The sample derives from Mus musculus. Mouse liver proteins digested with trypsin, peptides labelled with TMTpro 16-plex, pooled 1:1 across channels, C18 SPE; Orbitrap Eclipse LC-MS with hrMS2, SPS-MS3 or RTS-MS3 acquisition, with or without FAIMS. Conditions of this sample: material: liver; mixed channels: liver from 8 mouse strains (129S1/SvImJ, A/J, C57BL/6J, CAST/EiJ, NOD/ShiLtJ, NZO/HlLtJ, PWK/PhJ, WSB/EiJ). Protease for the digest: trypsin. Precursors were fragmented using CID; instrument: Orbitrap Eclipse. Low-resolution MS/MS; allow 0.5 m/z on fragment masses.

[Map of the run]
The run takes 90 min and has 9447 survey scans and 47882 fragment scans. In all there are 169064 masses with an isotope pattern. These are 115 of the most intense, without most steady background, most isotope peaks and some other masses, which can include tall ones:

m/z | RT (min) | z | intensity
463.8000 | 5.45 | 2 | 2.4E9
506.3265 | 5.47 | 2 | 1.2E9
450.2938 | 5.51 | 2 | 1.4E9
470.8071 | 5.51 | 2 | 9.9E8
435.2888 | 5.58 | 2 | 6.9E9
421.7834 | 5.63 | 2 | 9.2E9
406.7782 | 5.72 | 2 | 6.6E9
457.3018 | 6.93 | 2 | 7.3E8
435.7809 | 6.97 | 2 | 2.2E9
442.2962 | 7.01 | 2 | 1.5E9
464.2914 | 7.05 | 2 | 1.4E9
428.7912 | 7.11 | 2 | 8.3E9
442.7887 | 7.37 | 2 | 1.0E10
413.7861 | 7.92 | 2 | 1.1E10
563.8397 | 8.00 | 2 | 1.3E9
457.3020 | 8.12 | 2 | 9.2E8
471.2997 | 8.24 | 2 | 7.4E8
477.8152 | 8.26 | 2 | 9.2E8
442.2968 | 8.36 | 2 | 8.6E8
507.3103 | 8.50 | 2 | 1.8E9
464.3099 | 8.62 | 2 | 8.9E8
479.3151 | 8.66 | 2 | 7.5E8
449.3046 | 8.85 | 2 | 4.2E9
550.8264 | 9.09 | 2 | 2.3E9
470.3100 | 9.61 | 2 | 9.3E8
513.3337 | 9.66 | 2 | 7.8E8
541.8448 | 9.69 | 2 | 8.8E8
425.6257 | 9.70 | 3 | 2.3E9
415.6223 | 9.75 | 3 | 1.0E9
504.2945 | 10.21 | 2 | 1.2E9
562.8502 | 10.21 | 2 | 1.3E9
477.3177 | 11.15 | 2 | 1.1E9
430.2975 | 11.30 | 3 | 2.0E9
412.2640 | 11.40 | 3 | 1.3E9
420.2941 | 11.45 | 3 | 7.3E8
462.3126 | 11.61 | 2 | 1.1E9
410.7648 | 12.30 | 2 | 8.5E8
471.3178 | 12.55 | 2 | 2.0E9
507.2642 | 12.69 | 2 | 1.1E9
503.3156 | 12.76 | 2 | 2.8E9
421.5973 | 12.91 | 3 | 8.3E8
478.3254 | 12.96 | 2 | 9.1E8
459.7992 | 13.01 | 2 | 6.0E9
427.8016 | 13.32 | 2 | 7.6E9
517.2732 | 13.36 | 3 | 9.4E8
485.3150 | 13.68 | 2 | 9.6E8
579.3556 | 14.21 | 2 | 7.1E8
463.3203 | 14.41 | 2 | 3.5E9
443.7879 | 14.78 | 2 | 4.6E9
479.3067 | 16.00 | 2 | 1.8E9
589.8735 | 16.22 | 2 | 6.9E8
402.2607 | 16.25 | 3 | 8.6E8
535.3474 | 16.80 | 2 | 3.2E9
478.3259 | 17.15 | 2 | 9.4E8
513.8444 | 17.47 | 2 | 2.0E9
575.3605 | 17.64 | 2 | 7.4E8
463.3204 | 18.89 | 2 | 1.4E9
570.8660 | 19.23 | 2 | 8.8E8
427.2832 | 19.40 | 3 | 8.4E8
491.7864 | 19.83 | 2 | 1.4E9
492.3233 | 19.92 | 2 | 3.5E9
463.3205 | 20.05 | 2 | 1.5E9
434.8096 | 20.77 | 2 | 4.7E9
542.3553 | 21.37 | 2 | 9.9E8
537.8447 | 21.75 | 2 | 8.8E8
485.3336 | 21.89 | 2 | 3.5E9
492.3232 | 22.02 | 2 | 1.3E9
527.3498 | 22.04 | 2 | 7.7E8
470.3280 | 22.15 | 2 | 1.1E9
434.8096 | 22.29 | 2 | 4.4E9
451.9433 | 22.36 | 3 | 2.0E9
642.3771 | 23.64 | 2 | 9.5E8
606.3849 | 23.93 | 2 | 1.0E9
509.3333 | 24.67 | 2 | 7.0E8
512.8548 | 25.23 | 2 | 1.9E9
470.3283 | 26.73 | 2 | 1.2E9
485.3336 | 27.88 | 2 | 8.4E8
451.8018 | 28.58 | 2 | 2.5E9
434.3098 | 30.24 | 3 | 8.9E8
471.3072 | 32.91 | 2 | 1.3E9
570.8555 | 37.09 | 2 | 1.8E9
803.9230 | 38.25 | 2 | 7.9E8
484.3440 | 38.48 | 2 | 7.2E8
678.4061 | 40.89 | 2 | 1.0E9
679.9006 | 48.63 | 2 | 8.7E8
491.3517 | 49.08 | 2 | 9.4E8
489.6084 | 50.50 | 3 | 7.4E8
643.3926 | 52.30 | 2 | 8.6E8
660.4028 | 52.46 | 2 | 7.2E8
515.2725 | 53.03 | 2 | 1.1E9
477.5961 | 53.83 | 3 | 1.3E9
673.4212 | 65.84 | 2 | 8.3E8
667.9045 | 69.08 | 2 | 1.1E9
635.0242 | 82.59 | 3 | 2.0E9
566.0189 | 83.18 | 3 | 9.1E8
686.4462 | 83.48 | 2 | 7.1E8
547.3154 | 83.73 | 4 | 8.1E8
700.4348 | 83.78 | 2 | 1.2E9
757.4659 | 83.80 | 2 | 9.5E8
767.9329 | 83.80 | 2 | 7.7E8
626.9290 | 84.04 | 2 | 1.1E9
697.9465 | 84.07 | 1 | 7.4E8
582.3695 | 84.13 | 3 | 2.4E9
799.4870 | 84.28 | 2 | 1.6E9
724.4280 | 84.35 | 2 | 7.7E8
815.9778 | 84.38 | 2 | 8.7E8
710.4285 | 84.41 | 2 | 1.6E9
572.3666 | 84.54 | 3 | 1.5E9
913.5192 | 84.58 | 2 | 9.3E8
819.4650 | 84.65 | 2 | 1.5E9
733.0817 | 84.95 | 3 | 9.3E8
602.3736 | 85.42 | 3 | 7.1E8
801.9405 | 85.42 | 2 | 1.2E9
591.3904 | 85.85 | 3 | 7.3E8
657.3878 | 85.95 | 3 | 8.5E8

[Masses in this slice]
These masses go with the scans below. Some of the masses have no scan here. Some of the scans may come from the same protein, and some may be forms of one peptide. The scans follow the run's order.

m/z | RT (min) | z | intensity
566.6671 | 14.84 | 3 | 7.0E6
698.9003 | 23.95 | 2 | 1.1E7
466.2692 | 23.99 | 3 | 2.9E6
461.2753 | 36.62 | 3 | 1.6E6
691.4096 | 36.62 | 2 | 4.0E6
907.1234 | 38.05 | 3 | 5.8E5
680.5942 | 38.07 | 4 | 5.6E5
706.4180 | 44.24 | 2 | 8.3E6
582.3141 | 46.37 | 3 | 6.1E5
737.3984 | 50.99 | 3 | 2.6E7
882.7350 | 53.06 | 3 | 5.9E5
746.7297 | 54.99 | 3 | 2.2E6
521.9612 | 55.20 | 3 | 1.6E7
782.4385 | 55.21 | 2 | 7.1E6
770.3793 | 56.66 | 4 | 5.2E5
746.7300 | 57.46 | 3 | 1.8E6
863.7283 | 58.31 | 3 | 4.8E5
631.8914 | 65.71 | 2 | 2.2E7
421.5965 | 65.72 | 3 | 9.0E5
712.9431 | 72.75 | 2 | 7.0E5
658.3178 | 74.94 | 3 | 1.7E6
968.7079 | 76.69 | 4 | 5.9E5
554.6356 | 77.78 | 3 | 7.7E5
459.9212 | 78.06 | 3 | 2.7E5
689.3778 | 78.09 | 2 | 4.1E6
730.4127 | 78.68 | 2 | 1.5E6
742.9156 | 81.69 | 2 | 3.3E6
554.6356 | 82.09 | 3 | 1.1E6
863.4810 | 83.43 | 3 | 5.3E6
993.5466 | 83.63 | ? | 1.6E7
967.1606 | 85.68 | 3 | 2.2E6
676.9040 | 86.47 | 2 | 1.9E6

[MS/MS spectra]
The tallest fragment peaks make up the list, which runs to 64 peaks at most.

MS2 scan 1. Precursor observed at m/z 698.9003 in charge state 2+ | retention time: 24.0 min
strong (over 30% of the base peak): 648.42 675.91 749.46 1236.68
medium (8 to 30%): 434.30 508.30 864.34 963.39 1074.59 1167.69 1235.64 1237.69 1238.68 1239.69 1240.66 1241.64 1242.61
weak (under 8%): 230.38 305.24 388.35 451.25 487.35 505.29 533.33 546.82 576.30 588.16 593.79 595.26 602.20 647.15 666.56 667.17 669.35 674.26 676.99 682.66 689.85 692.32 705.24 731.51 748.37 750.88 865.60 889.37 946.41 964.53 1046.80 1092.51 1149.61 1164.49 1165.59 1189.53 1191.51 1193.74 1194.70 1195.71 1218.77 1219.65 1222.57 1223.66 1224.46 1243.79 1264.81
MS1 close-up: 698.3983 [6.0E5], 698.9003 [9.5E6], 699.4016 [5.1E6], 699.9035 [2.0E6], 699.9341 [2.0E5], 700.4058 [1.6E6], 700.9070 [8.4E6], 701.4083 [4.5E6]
Proposed peptides:
1. [+304.2071]-T[+27.9949]VDGPSGK[+304.2071]: 0.90
Protein: Glyceraldehyde-3-phosphate dehydrogenase (Gapdh, P16858)
Explained peaks: {"434.30": "b1", "451.25": "y1", "508.30": "y2", "533.33": "b2", "648.42": "b3", "689.85": "parent-H2O^2", "692.32": "y4", "731.51": "y5-H2O", "749.46": "y5", "864.34": "y6", "889.37": "b6", "963.39": "y7", "964.53": "y7 M+1"}

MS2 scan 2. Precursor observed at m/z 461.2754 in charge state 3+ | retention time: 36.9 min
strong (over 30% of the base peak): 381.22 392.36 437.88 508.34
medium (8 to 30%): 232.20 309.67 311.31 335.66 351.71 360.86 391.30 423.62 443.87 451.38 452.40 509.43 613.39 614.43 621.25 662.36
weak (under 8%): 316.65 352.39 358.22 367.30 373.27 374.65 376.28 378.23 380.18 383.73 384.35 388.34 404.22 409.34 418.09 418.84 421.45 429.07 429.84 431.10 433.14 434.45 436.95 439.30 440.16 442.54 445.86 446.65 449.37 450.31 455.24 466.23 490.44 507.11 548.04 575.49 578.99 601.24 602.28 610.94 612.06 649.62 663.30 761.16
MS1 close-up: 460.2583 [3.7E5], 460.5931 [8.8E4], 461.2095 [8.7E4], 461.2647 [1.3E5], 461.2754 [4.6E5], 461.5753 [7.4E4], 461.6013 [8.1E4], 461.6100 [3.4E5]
Proposed peptides:
1. [+304.2071]-APQC[+57.0215]LGK[+304.2071]: 0.90
2. [+304.2071]-AMNVNPK[+304.2071]: 0.05
Explained peaks (best match): {"311.31": "y3^2", "376.28": "b1", "381.22": "b4^2", "391.30": "y4^2", "437.88": "b5^2", "451.38": "y1", "508.34": "y2", "509.43": "y2 M+1", "601.24": "b3", "602.28": "b3 M+1", "621.25": "y3"}

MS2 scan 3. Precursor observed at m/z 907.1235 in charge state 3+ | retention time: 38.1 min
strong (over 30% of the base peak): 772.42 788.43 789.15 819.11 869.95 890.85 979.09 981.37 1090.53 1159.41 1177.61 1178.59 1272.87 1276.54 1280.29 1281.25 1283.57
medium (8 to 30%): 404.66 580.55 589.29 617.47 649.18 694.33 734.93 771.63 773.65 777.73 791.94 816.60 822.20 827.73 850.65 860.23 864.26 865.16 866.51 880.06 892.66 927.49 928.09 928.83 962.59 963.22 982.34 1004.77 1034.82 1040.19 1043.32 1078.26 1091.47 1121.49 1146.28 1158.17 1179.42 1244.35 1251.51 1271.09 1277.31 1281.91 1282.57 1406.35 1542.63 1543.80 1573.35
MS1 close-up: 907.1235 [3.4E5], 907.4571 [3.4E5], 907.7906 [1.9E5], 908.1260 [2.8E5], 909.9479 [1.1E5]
Proposed peptides:
1. [+304.2071]-VTEETPEGEEHPVADTENK[+304.2071]: 0.98
Protein: SERPINE1 mRNA-binding protein 1 (Serbp1, Q9CY58)
Explained peaks: {"589.29": "y8^2", "694.33": "y3", "864.26": "b5", "869.95": "b13^2", "880.06": "y13^2", "928.83": "y14^2", "963.22": "b15^2", "979.09": "y15^2", "981.37": "y6", "1043.32": "y16^2", "1078.26": "b17^2", "1090.53": "b7", "1091.47": "b7 M+1", "1177.61": "y8", "1178.59": "y8 M+1", "1276.54": "b9", "1542.63": "b11"}

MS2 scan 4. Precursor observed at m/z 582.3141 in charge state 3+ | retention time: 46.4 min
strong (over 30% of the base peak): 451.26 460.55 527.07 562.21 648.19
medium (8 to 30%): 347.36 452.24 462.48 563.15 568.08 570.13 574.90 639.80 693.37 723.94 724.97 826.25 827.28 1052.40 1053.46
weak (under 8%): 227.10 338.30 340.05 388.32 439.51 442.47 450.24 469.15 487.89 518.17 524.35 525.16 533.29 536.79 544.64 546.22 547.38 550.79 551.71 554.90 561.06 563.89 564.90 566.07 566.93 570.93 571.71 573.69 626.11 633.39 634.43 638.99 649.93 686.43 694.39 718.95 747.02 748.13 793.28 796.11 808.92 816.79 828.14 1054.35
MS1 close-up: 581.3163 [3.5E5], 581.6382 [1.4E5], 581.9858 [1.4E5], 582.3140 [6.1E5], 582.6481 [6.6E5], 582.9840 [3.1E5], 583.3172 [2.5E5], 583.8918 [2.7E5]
Proposed peptides:
1. [+304.2071]-YENDPELEK[+304.2071]: 0.98
Protein: Acireductone dioxygenase (Adi1, Q99JT9)
Explained peaks: {"347.36": "y3^2", "451.26": "y1", "452.24": "y1 M+1", "460.55": "y5^2", "462.48": "b5^2", "527.07": "b6^2", "562.21": "y2-H2O", "574.90": "y7^2", "639.80": "y8^2", "648.19": "b8^2", "693.37": "y3", "694.39": "y3 M+1", "826.25": "b4", "1052.40": "b6", "1053.46": "b6 M+1"}

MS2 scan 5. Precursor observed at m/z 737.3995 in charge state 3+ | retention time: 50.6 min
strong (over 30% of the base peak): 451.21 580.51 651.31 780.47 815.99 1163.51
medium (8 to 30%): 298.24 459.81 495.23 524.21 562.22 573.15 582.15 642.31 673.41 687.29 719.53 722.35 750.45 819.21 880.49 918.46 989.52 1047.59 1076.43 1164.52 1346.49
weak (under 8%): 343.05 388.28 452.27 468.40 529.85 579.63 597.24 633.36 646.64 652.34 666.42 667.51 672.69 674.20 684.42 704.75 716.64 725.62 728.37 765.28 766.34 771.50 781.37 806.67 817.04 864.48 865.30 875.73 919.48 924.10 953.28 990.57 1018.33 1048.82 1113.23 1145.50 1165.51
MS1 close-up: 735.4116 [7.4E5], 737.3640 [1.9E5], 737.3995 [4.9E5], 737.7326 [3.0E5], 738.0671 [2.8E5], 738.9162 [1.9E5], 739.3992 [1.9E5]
Proposed peptides:
1. [+304.2071]-EAGEQVASSPAEVAEK[+304.2071]: 0.99
Protein: 3-hydroxyisobutyrate dehydrogenase, mitochondrial (Hibadh, Q99L13)
Explained peaks: {"451.21": "y1", "452.27": "y1 M+1", "459.81": "b6^2", "495.23": "b7^2", "524.21": "y7^2", "529.85": "b8-H2O^2", "562.22": "b3", "573.15": "b9-H2O^2", "580.51": "y2", "582.15": "b9^2", "633.36": "y3-H2O", "651.31": "y3", "652.34": "y3 M+1", "666.42": "b11^2", "687.29": "y11-H2O^2", "722.35": "b12-H2O^2 or b12-NH3^2", "750.45": "y4", "771.50": "b13-H2O^2", "780.47": "b13^2", "815.99": "b14^2", "819.21": "b5", "880.49": "b15^2", "918.46": "b6", "919.48": "b6 M+1", "989.52": "b7", "990.57": "b7 M+1", "1047.59": "y7", "1076.43": "b8", "1145.50": "b9-H2O", "1163.51": "b9", "1164.52": "b9 M+1"}

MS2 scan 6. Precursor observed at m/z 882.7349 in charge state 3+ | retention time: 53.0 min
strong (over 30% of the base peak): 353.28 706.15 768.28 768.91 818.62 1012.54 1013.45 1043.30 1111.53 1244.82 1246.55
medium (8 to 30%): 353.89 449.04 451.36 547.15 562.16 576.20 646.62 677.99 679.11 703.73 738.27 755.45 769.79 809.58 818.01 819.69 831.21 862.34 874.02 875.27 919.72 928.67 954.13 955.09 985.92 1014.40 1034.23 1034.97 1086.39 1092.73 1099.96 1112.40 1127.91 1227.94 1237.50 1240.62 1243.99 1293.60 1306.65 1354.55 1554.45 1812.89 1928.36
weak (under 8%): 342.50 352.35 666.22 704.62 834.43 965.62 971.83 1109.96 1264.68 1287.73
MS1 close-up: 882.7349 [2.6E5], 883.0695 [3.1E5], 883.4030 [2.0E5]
Proposed peptides:
1. [+304.2071]-REDEEESLNEVGYDDIGGC[+57.0215]R: 0.99
Protein: Transitional endoplasmic reticulum ATPase (Vcp, Q01853)
Explained peaks: {"353.28": "b3^2", "449.04": "y4", "547.15": "b6^2 or y10-H2O^2", "562.16": "y5", "677.99": "y12^2", "703.73": "b9^2", "768.28": "b10^2", "818.01": "b11^2", "834.43": "b4", "971.83": "y17^2", "985.92": "b14^2", "1012.54": "y9", "1034.23": "b15-H2O^2", "1043.30": "b15^2", "1099.96": "b16^2", "1111.53": "y10", "1112.40": "y10 M+1", "1127.91": "b17^2", "1240.62": "y11", "1264.68": "a8", "1354.55": "y12", "1554.45": "y14", "1812.89": "y16"}

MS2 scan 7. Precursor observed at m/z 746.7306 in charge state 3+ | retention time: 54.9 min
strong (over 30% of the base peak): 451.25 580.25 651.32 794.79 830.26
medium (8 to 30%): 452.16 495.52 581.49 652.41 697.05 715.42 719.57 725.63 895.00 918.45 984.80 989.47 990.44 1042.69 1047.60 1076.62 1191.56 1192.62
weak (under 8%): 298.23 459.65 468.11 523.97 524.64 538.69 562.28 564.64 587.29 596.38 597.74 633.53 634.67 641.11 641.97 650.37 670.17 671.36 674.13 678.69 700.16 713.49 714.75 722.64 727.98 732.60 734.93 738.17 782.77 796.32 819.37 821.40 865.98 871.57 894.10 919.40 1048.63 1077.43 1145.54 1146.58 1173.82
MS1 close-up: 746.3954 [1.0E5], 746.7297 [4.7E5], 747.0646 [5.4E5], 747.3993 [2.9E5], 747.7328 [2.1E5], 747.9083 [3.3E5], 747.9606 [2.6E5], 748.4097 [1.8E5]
Relative to scan 5, the neutral mass is about 27.99 Da heavier. Recurring here: that scan's b6, b7, b7^2, b8, y1, y2, y3 and y7. Moved by the same mass, divided by the ion's charge: that scan's b9 to 1191.56, b9^2 to 596.38, b13^2 to 794.79, b14^2 to 830.26.
Proposed peptides:
1. [+304.2071]-EAGEQVASS[+27.9949]PAEVAEK[+304.2071]: 0.90
Protein: 3-hydroxyisobutyrate dehydrogenase, mitochondrial (Hibadh, Q99L13)
Explained peaks: {"451.25": "y1", "452.16": "y1 M+1", "495.52": "b7^2", "538.69": "b8^2", "580.25": "y2", "587.29": "b9-H2O^2", "596.38": "b9^2", "651.32": "y3", "652.41": "y3 M+1", "794.79": "b13^2", "819.37": "b5", "830.26": "b14^2", "918.45": "b6", "919.40": "b6 M+1", "989.47": "b7", "1047.60": "y7", "1048.63": "y7 M+1", "1076.62": "b8", "1077.43": "b8 M+1", "1145.54": "y8-NH3", "1146.58": "y8-NH3 M+1", "1191.56": "b9", "1192.62": "b9 M+1"}

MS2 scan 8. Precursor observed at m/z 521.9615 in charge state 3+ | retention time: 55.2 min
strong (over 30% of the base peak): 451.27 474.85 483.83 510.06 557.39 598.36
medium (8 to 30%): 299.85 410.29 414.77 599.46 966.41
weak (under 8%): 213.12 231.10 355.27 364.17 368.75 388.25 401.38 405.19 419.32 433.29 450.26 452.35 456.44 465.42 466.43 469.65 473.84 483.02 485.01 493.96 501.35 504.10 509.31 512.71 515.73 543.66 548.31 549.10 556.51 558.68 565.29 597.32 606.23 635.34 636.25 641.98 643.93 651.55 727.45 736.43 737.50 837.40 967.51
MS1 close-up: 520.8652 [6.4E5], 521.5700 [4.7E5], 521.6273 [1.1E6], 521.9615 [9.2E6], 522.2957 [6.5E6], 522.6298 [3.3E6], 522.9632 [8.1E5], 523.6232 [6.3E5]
Proposed peptides:
1. [+304.2071]-QAMTTEFK[+304.2071]: 0.99
Protein: Serine hydroxymethyltransferase, cytosolic (Shmt1, P50431)
Explained peaks: {"299.85": "y2^2", "364.17": "y3^2", "368.75": "b4^2", "410.29": "b5-H2O^2", "414.77": "y4^2", "419.32": "b5^2", "451.27": "y1", "452.35": "y1 M+1", "465.42": "y5^2", "474.85": "b6-H2O^2", "483.83": "b6^2", "548.31": "b7-H2O^2", "557.39": "b7^2", "598.36": "y2", "599.46": "y2 M+1", "635.34": "b3", "636.25": "b3 M+1", "727.45": "y3", "736.43": "b4", "737.50": "b4 M+1", "837.40": "b5", "966.41": "b6", "967.51": "b6 M+1"}

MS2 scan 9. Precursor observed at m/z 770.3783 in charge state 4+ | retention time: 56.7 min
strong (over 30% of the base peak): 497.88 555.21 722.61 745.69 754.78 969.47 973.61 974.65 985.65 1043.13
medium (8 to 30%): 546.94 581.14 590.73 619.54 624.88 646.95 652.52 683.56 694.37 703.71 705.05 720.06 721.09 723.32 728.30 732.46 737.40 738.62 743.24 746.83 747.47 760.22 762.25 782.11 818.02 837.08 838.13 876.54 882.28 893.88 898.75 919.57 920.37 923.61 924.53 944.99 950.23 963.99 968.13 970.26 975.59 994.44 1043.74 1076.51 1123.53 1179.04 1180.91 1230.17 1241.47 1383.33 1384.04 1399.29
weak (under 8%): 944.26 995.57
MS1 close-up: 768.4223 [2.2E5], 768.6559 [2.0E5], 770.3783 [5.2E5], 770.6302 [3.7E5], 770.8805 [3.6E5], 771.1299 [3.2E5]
Compared with scan 6, the neutral mass is about 432.30 Da heavier. The peaks in common include that scan's b11^2, b14^2 and b15^2. Shifted by that mass, divided by the ion's charge: that scan's y12^2 to 893.88 (y13^2 here).
Proposed peptides:
1. [+304.2071]-REDEEESLNEVGYDDIGGC[+57.0215]RK[+304.2071]: 0.99
Protein: Transitional endoplasmic reticulum ATPase (Vcp, Q01853)
Explained peaks: {"497.88": "y6^2", "546.94": "b6^2", "555.21": "y7^2", "646.95": "b8^2", "694.37": "y9^2", "722.61": "y10^2", "818.02": "b11^2", "837.08": "y12^2", "893.88": "y13^2", "985.65": "b14^2", "994.44": "y6 or y15^2", "1043.13": "b15^2", "1123.53": "y17^2"}

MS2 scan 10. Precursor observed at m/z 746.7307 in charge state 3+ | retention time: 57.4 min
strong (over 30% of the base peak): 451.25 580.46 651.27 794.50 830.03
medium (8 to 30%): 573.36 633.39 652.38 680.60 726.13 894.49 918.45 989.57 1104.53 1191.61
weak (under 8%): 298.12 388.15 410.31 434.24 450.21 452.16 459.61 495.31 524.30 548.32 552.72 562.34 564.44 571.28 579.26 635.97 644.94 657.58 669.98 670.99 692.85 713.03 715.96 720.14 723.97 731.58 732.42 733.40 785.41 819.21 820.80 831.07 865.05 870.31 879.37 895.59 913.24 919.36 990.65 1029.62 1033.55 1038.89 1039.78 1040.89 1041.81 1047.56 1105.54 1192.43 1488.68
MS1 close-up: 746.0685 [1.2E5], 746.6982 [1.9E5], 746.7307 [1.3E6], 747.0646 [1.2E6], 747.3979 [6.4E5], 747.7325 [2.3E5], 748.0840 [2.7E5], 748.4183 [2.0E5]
The same precursor as scan 7, but 3 min later. A modification may sit on another residue here, which would move the fragments between the two sites. Recurring here: scan 7's b7, b9, b13^2, b14^2, y1, y2, y3 and y7.
Proposed peptides:
1. [+304.2071]-EAGEQVAS[+27.9949]SPAEVAEK[+304.2071]: 0.85
Protein: 3-hydroxyisobutyrate dehydrogenase, mitochondrial (Hibadh, Q99L13)
Explained peaks: {"451.25": "y1", "452.16": "y1 M+1", "524.30": "y7^2", "580.46": "y2", "633.39": "y3-H2O", "644.94": "b10^2", "651.27": "y3", "652.38": "y3 M+1", "680.60": "b11^2", "785.41": "b13-H2O^2", "794.50": "b13^2", "830.03": "b14^2", "879.37": "y5", "918.45": "b6", "919.36": "b6 M+1", "989.57": "b7", "990.65": "b7 M+1", "1047.56": "y7", "1104.53": "b8", "1105.54": "b8 M+1", "1191.61": "b9", "1192.43": "b9 M+1", "1488.68": "b12"}

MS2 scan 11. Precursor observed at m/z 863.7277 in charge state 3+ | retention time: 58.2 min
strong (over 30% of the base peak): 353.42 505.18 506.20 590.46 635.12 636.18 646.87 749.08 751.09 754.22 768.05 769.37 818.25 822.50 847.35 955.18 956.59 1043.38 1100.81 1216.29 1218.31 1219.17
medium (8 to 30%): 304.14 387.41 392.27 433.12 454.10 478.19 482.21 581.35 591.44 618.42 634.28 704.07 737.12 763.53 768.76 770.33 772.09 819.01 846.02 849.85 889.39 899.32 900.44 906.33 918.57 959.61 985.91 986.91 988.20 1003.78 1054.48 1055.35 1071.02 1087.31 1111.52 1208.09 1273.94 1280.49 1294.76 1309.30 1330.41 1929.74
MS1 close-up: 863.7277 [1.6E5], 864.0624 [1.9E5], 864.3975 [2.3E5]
Against scan 6, this peptide measures about 57.02 Da lighter. Recurring here: scan 6's b3^2, b9^2, b10^2, b11^2, b14^2 and b15^2. Shifted by that mass: scan 6's y4 to 392.27, y5 to 505.18, y9 to 955.18, y10 to 1054.48.
Proposed peptides:
1. [+304.2071]-REDEEESLNEVGYDDIGGCR: 0.99
Protein: Transitional endoplasmic reticulum ATPase (Vcp, Q01853)
Explained peaks: {"353.42": "b3^2", "392.27": "y4", "433.12": "a1", "478.19": "y9^2", "482.21": "b5^2", "505.18": "y5", "590.46": "b7^2 or b2", "646.87": "b8^2", "704.07": "b9^2", "749.08": "y14^2", "768.05": "b10^2", "818.25": "b11^2", "955.18": "y9", "985.91": "b14^2", "1043.38": "b15^2", "1054.48": "y10", "1208.09": "b19^2", "1280.49": "y12-NH3"}

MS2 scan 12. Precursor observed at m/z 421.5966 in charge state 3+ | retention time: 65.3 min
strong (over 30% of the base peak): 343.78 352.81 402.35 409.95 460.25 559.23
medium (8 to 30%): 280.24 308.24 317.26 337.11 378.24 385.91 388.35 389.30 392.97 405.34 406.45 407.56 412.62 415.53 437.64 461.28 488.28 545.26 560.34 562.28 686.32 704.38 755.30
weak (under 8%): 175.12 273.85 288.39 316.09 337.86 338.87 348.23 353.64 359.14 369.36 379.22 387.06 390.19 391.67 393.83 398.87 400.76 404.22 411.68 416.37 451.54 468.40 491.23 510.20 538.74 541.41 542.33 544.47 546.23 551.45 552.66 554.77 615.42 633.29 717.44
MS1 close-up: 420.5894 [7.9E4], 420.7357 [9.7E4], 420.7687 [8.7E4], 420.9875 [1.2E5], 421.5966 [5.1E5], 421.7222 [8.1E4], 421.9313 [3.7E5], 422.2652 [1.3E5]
Proposed peptides:
1. [+304.2071]-IQSAVATLR: 0.99
Protein: Serine hydroxymethyltransferase, cytosolic (Shmt1, P50431)
Explained peaks: {"175.12": "y1", "280.24": "y5^2", "343.78": "b4-H2O^2", "352.81": "b4^2", "359.14": "y7^2", "389.30": "y3", "402.35": "b5^2", "437.64": "b6^2", "460.25": "y4", "461.28": "y4 M+1", "488.28": "b7^2", "545.26": "b8^2", "559.23": "y5", "560.34": "y5 M+1", "633.29": "b3", "704.38": "b4", "717.44": "y7"}

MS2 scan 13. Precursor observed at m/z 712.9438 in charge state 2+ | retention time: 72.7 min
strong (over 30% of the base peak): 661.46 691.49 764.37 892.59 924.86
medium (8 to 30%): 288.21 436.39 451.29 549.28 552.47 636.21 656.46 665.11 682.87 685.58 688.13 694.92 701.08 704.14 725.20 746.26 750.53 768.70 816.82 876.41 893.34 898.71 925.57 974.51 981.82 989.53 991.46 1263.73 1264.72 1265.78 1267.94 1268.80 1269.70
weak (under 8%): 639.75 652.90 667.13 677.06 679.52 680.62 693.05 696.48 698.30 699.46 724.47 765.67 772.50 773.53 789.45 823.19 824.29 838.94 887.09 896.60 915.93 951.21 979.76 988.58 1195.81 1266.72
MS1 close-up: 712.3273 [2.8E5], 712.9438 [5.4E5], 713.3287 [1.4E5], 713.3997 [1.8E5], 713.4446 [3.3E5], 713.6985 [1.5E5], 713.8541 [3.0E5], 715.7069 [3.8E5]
Proposed peptides:
1. [+304.2071]-MLSQPLK[+304.2071]: 0.95
Protein: Serine hydroxymethyltransferase, cytosolic (Shmt1, P50431)
Explained peaks: {"451.29": "y1", "549.28": "b2", "636.21": "b3", "661.46": "y3", "704.14": "parent-H2O^2", "764.37": "b4", "772.50": "y4-NH3", "789.45": "y4", "876.41": "y5", "974.51": "b6", "989.53": "y6"}

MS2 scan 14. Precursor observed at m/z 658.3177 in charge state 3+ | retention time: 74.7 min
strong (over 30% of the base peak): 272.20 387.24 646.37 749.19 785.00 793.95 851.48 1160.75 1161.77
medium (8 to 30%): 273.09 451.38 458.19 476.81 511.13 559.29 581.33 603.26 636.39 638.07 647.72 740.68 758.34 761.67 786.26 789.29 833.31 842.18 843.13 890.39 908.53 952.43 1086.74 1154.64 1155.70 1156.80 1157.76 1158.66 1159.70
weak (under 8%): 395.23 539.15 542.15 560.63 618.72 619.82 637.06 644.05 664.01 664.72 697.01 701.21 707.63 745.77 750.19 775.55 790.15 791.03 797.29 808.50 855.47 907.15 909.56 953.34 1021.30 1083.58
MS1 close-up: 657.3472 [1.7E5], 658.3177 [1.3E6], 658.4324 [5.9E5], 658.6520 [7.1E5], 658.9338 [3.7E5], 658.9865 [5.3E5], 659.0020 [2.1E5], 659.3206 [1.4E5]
Proposed peptides:
1. [+304.2071]-VQAWYMDESTADPR: 0.99
Protein: Acireductone dioxygenase (Adi1, Q99JT9)
Explained peaks: {"272.20": "y2", "387.24": "y3", "458.19": "y4", "476.81": "b5^2", "511.13": "y9^2", "559.29": "y5", "603.26": "b3", "646.37": "y6", "758.34": "b10^2 or y7-NH3", "785.00": "b11-H2O^2 or y13^2", "793.95": "b11^2", "851.48": "b12^2", "890.39": "y8", "952.43": "b5", "953.34": "b5 M+1", "1021.30": "y9", "1083.58": "b6"}

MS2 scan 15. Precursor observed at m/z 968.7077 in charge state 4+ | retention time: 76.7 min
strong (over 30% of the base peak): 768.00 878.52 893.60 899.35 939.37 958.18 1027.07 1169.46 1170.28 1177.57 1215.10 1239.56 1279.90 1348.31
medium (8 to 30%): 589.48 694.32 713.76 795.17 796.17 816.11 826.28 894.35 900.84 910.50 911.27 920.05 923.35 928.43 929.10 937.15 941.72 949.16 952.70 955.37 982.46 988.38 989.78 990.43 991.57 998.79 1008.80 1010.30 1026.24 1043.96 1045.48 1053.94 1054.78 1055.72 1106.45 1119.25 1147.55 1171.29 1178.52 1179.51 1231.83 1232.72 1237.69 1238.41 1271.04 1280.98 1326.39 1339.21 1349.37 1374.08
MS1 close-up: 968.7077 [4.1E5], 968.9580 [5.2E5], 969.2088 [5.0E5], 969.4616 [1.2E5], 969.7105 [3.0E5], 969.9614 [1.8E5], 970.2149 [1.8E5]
Proposed peptides: unknown

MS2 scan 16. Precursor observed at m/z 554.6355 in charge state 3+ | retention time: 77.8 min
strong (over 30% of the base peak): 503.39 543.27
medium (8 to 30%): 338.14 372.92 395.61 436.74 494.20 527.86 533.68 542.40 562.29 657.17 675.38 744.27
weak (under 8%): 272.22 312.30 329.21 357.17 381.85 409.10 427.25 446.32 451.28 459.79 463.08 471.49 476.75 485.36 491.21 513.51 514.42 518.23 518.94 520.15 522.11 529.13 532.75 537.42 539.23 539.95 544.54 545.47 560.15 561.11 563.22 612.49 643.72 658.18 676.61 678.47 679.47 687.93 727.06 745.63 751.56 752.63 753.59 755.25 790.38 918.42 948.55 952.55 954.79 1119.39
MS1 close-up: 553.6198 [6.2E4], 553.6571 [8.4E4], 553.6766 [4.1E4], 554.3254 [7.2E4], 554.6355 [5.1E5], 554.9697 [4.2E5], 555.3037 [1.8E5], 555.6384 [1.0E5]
Proposed peptides:
1. [+304.2071]-WALS[+27.9949]QSNPSALR: 0.90
Protein: Transitional endoplasmic reticulum ATPase (Vcp, Q01853)
Explained peaks: {"329.21": "y6^2", "338.14": "b3^2", "372.92": "y7^2", "395.61": "b4^2", "436.74": "y8^2", "446.32": "y4", "491.21": "b1", "494.20": "y9^2 or b6-H2O^2", "503.39": "b6^2", "543.27": "y5", "562.29": "b2", "563.22": "b2 M+1", "657.17": "y6", "675.38": "b3", "744.27": "y7 or b11^2", "790.38": "b4", "918.42": "b5"}

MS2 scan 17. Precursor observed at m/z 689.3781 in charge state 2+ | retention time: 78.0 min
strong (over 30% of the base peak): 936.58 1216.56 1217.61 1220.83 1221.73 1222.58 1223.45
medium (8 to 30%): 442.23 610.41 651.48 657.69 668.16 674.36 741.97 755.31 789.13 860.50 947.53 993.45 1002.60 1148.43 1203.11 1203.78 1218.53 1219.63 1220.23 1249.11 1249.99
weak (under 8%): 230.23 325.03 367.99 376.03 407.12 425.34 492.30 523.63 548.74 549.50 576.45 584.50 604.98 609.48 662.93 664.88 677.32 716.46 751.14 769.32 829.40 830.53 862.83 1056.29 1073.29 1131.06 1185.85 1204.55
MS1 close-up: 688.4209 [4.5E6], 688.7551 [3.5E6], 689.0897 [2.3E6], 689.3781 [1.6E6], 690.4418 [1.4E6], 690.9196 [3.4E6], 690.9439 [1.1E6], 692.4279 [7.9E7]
Proposed peptides:
1. [+304.2071]-AFSYYGPLR: 0.90
Protein: Serine/arginine-rich splicing factor 7 (Srsf7, Q8BL97)
Explained peaks: {"425.34": "y4-NH3", "442.23": "y4", "523.63": "b2", "610.41": "b3", "755.31": "b4-H2O", "936.58": "b5", "993.45": "b6", "1002.60": "y8", "1185.85": "b8-H2O", "1203.78": "b8"}

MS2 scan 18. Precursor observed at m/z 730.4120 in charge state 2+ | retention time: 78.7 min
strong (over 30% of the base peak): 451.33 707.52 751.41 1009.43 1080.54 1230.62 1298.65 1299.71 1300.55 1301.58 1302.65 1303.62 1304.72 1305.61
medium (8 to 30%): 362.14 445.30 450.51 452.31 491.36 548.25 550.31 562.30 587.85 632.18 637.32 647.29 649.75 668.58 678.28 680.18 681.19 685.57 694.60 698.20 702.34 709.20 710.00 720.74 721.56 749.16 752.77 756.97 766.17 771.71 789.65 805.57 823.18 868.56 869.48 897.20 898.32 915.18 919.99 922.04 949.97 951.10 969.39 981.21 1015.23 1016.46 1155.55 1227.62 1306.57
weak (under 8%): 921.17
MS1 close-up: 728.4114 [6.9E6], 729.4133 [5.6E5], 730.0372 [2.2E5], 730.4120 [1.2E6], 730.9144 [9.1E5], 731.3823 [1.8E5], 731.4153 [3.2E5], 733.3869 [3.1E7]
Proposed peptides:
1. [+304.2071]-GT[+27.9949]AFGGWK[+304.2071]: 0.90
Protein: Alcohol dehydrogenase class-3 (Adh5, P28474)
Explained peaks: {"362.14": "b1", "451.33": "y1", "452.31": "y1 M+1", "491.36": "b2", "562.30": "b3", "637.32": "y2", "709.20": "b4", "721.56": "parent-H2O^2", "751.41": "y4", "969.39": "y6", "1009.43": "b7"}

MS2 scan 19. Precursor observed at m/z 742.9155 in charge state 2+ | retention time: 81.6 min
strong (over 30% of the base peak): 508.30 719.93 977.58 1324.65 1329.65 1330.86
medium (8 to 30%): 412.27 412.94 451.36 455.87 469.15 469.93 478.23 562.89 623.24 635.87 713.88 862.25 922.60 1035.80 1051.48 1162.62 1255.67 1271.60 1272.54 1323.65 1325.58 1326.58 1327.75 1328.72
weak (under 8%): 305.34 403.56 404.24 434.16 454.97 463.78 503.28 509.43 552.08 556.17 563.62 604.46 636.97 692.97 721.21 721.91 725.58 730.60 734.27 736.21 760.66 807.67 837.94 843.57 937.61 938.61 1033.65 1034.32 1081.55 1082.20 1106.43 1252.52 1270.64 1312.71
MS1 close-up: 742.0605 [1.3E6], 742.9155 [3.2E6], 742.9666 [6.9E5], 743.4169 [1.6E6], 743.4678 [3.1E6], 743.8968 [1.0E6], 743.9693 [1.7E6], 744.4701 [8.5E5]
Proposed peptides:
1. [+304.2071]-T[+27.9949]EWLDGK[+304.2071]: 0.90
Protein: Peptidyl-prolyl cis-trans isomerase A (Ppia, P17742)
Explained peaks: {"434.16": "b1", "451.36": "y1", "508.30": "y2", "509.43": "y2 M+1", "623.24": "y3", "862.25": "b4", "922.60": "y5", "977.58": "b5", "1033.65": "y6-H2O", "1051.48": "y6"}

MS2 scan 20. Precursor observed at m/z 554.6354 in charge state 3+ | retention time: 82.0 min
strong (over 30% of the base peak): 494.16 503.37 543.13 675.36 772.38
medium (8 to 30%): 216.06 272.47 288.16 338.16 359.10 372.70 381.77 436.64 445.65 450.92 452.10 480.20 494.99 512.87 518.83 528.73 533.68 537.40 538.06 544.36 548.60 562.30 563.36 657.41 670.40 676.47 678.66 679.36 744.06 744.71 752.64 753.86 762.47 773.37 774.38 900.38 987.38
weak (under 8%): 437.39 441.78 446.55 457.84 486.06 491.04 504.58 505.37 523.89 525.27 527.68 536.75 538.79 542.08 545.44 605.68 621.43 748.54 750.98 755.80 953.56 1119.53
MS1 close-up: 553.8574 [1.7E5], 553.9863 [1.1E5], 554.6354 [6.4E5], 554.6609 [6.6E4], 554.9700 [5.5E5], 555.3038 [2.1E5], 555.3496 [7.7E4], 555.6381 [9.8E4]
Proposed peptides: not identified

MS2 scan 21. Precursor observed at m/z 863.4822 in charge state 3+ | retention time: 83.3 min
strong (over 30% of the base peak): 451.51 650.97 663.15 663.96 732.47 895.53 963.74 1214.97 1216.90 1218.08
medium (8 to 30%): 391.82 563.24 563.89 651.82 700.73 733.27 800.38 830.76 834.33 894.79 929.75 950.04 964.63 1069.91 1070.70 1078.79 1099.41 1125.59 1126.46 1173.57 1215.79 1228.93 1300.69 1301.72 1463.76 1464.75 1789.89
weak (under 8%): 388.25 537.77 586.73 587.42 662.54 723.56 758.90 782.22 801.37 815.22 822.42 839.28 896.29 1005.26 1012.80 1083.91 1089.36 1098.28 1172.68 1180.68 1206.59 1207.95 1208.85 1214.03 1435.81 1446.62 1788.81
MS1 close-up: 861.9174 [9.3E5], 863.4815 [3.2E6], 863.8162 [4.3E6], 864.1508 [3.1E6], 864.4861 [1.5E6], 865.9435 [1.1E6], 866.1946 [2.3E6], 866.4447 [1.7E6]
Proposed peptides:
1. [+304.2071]-RELQELVQYPVEHPDK[+304.2071]: 0.99
Protein: Transitional endoplasmic reticulum ATPase (Vcp, Q01853)
Explained peaks: {"451.51": "y1", "563.24": "y7^2", "650.97": "b8^2", "663.15": "y3", "723.56": "b9-H2O^2", "732.47": "b9^2", "758.90": "y10^2", "800.38": "y4", "801.37": "y4 M+1", "815.22": "y11^2", "830.76": "b11^2", "894.79": "b12^2", "963.74": "b13^2", "1069.91": "b15^2", "1125.59": "y7", "1126.46": "y7 M+1", "1172.68": "b7", "1300.69": "b8", "1301.72": "b8 M+1", "1463.76": "b9", "1788.81": "b12"}

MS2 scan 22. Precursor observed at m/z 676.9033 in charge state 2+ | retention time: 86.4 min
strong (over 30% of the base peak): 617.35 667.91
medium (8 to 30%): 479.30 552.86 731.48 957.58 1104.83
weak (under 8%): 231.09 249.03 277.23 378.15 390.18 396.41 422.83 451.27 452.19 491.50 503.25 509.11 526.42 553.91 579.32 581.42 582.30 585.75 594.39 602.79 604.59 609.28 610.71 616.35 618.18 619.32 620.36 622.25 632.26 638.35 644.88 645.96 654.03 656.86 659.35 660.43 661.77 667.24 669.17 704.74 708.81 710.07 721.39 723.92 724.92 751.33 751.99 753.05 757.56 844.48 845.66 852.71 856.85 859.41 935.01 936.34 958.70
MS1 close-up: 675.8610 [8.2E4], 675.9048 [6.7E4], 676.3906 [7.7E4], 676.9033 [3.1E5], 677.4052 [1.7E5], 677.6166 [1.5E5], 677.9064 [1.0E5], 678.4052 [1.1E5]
Proposed peptides:
1. [+304.2071]-DLVVLLFET: 0.99
Protein: Heat shock protein HSP 90-beta (Hsp90ab1, P11499)
Explained peaks: {"249.03": "y2", "378.15": "y3-H2O", "622.25": "y5", "632.26": "b3", "667.91": "parent-H2O^2", "731.48": "b4", "844.48": "b5", "845.66": "b5 M+1", "957.58": "b6", "958.70": "b6 M+1", "1104.83": "b7"}

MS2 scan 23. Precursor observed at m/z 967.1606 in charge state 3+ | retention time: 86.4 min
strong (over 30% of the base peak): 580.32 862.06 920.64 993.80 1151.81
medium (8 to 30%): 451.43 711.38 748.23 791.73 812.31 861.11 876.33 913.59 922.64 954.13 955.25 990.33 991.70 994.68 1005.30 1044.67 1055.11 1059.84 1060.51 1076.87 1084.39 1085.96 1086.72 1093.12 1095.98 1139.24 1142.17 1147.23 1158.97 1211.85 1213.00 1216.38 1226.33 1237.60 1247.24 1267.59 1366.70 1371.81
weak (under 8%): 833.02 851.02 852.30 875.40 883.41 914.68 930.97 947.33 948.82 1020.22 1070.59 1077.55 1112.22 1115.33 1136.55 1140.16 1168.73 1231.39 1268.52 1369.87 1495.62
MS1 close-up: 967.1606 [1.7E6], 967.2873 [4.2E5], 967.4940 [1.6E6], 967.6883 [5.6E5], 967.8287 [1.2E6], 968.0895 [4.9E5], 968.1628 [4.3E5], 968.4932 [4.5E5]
Proposed peptides:
1. [+304.2071]-WGEAGAEYVVESTGVFTTMEK[+304.2071]: 0.99
Protein: Glyceraldehyde-3-phosphate dehydrogenase (Gapdh, P16858)
Explained peaks: {"451.43": "y1", "580.32": "y2", "711.38": "y3", "748.23": "b4 or b11^2", "791.73": "b12^2", "812.31": "y4", "862.06": "b14-H2O^2", "876.33": "b6", "913.59": "y5", "914.68": "y5 M+1", "920.64": "b15^2", "993.80": "b16^2", "1005.30": "b7", "1044.67": "b17^2", "1060.51": "y6", "1076.87": "y17^2", "1085.96": "b18-H2O^2", "1112.22": "y18^2", "1151.81": "b19-H2O^2", "1267.59": "b9", "1268.52": "b9 M+1", "1366.70": "b10", "1495.62": "b11"}

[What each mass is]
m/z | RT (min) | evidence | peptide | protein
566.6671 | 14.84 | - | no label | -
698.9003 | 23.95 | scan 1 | [+304.2071]-T[+27.9949]VDGPSGK[+304.2071] | Gapdh
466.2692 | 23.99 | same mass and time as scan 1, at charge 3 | [+304.2071]-T[+27.9949]VDGPSGK[+304.2071] | Gapdh
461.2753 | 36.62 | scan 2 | [+304.2071]-APQC[+57.0215]LGK[+304.2071] | -
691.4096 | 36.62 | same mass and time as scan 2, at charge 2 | [+304.2071]-APQC[+57.0215]LGK[+304.2071] | -
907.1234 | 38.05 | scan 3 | [+304.2071]-VTEETPEGEEHPVADTENK[+304.2071] | Serbp1
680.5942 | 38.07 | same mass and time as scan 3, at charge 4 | [+304.2071]-VTEETPEGEEHPVADTENK[+304.2071] | Serbp1
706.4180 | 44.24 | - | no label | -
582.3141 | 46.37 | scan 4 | [+304.2071]-YENDPELEK[+304.2071] | Adi1
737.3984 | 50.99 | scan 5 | [+304.2071]-EAGEQVASSPAEVAEK[+304.2071] | Hibadh
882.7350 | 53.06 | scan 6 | [+304.2071]-REDEEESLNEVGYDDIGGC[+57.0215]R | Vcp
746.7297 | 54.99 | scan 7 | [+304.2071]-EAGEQVASS[+27.9949]PAEVAEK[+304.2071] | Hibadh
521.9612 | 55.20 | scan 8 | [+304.2071]-QAMTTEFK[+304.2071] | Shmt1
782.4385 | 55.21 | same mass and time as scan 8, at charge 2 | [+304.2071]-QAMTTEFK[+304.2071] | Shmt1
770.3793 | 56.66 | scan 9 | [+304.2071]-REDEEESLNEVGYDDIGGC[+57.0215]RK[+304.2071] | Vcp
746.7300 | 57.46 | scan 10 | [+304.2071]-EAGEQVAS[+27.9949]SPAEVAEK[+304.2071] | Hibadh
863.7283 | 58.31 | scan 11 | [+304.2071]-REDEEESLNEVGYDDIGGCR | Vcp
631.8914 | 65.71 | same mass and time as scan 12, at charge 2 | [+304.2071]-IQSAVATLR | Shmt1
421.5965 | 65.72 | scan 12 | [+304.2071]-IQSAVATLR | Shmt1
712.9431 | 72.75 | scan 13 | [+304.2071]-MLSQPLK[+304.2071] | Shmt1
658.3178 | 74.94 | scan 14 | [+304.2071]-VQAWYMDESTADPR | Adi1
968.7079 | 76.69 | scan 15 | no label | -
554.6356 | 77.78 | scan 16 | [+304.2071]-WALS[+27.9949]QSNPSALR | Vcp
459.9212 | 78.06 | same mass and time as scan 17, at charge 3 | [+304.2071]-AFSYYGPLR | Srsf7
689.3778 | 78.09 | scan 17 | [+304.2071]-AFSYYGPLR | Srsf7
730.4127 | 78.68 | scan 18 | [+304.2071]-GT[+27.9949]AFGGWK[+304.2071] | Adh5
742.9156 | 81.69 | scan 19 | [+304.2071]-T[+27.9949]EWLDGK[+304.2071] | Ppia
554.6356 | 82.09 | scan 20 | no label | -
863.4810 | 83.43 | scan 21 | [+304.2071]-RELQELVQYPVEHPDK[+304.2071] | Vcp
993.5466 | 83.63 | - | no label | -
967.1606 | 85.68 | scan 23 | [+304.2071]-WGEAGAEYVVESTGVFTTMEK[+304.2071] | Gapdh
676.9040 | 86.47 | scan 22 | [+304.2071]-DLVVLLFET | Hsp90ab1

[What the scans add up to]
- Scans 1 and 23: 2 peptides of Glyceraldehyde-3-phosphate dehydrogenase (Gapdh, P16858). These scans cover residues 85-105 and 185-192 of its 333 residues.
- Scans 4 and 14: 2 peptides of Acireductone dioxygenase (Adi1, Q99JT9). These scans cover residues 2-15 and 46-54 of its 179 residues.
- Scans 6, 9, 11, 16 and 21: 4 peptides of Transitional endoplasmic reticulum ATPase (Vcp, Q01853). These scans cover residues 191-211, 454-465 and 487-502 of its 806 residues.
- Scans 8, 12 and 13: 3 peptides of Serine hydroxymethyltransferase, cytosolic (Shmt1, P50431). These scans cover residues 15-21, 312-319 and 452-460 of its 478 residues.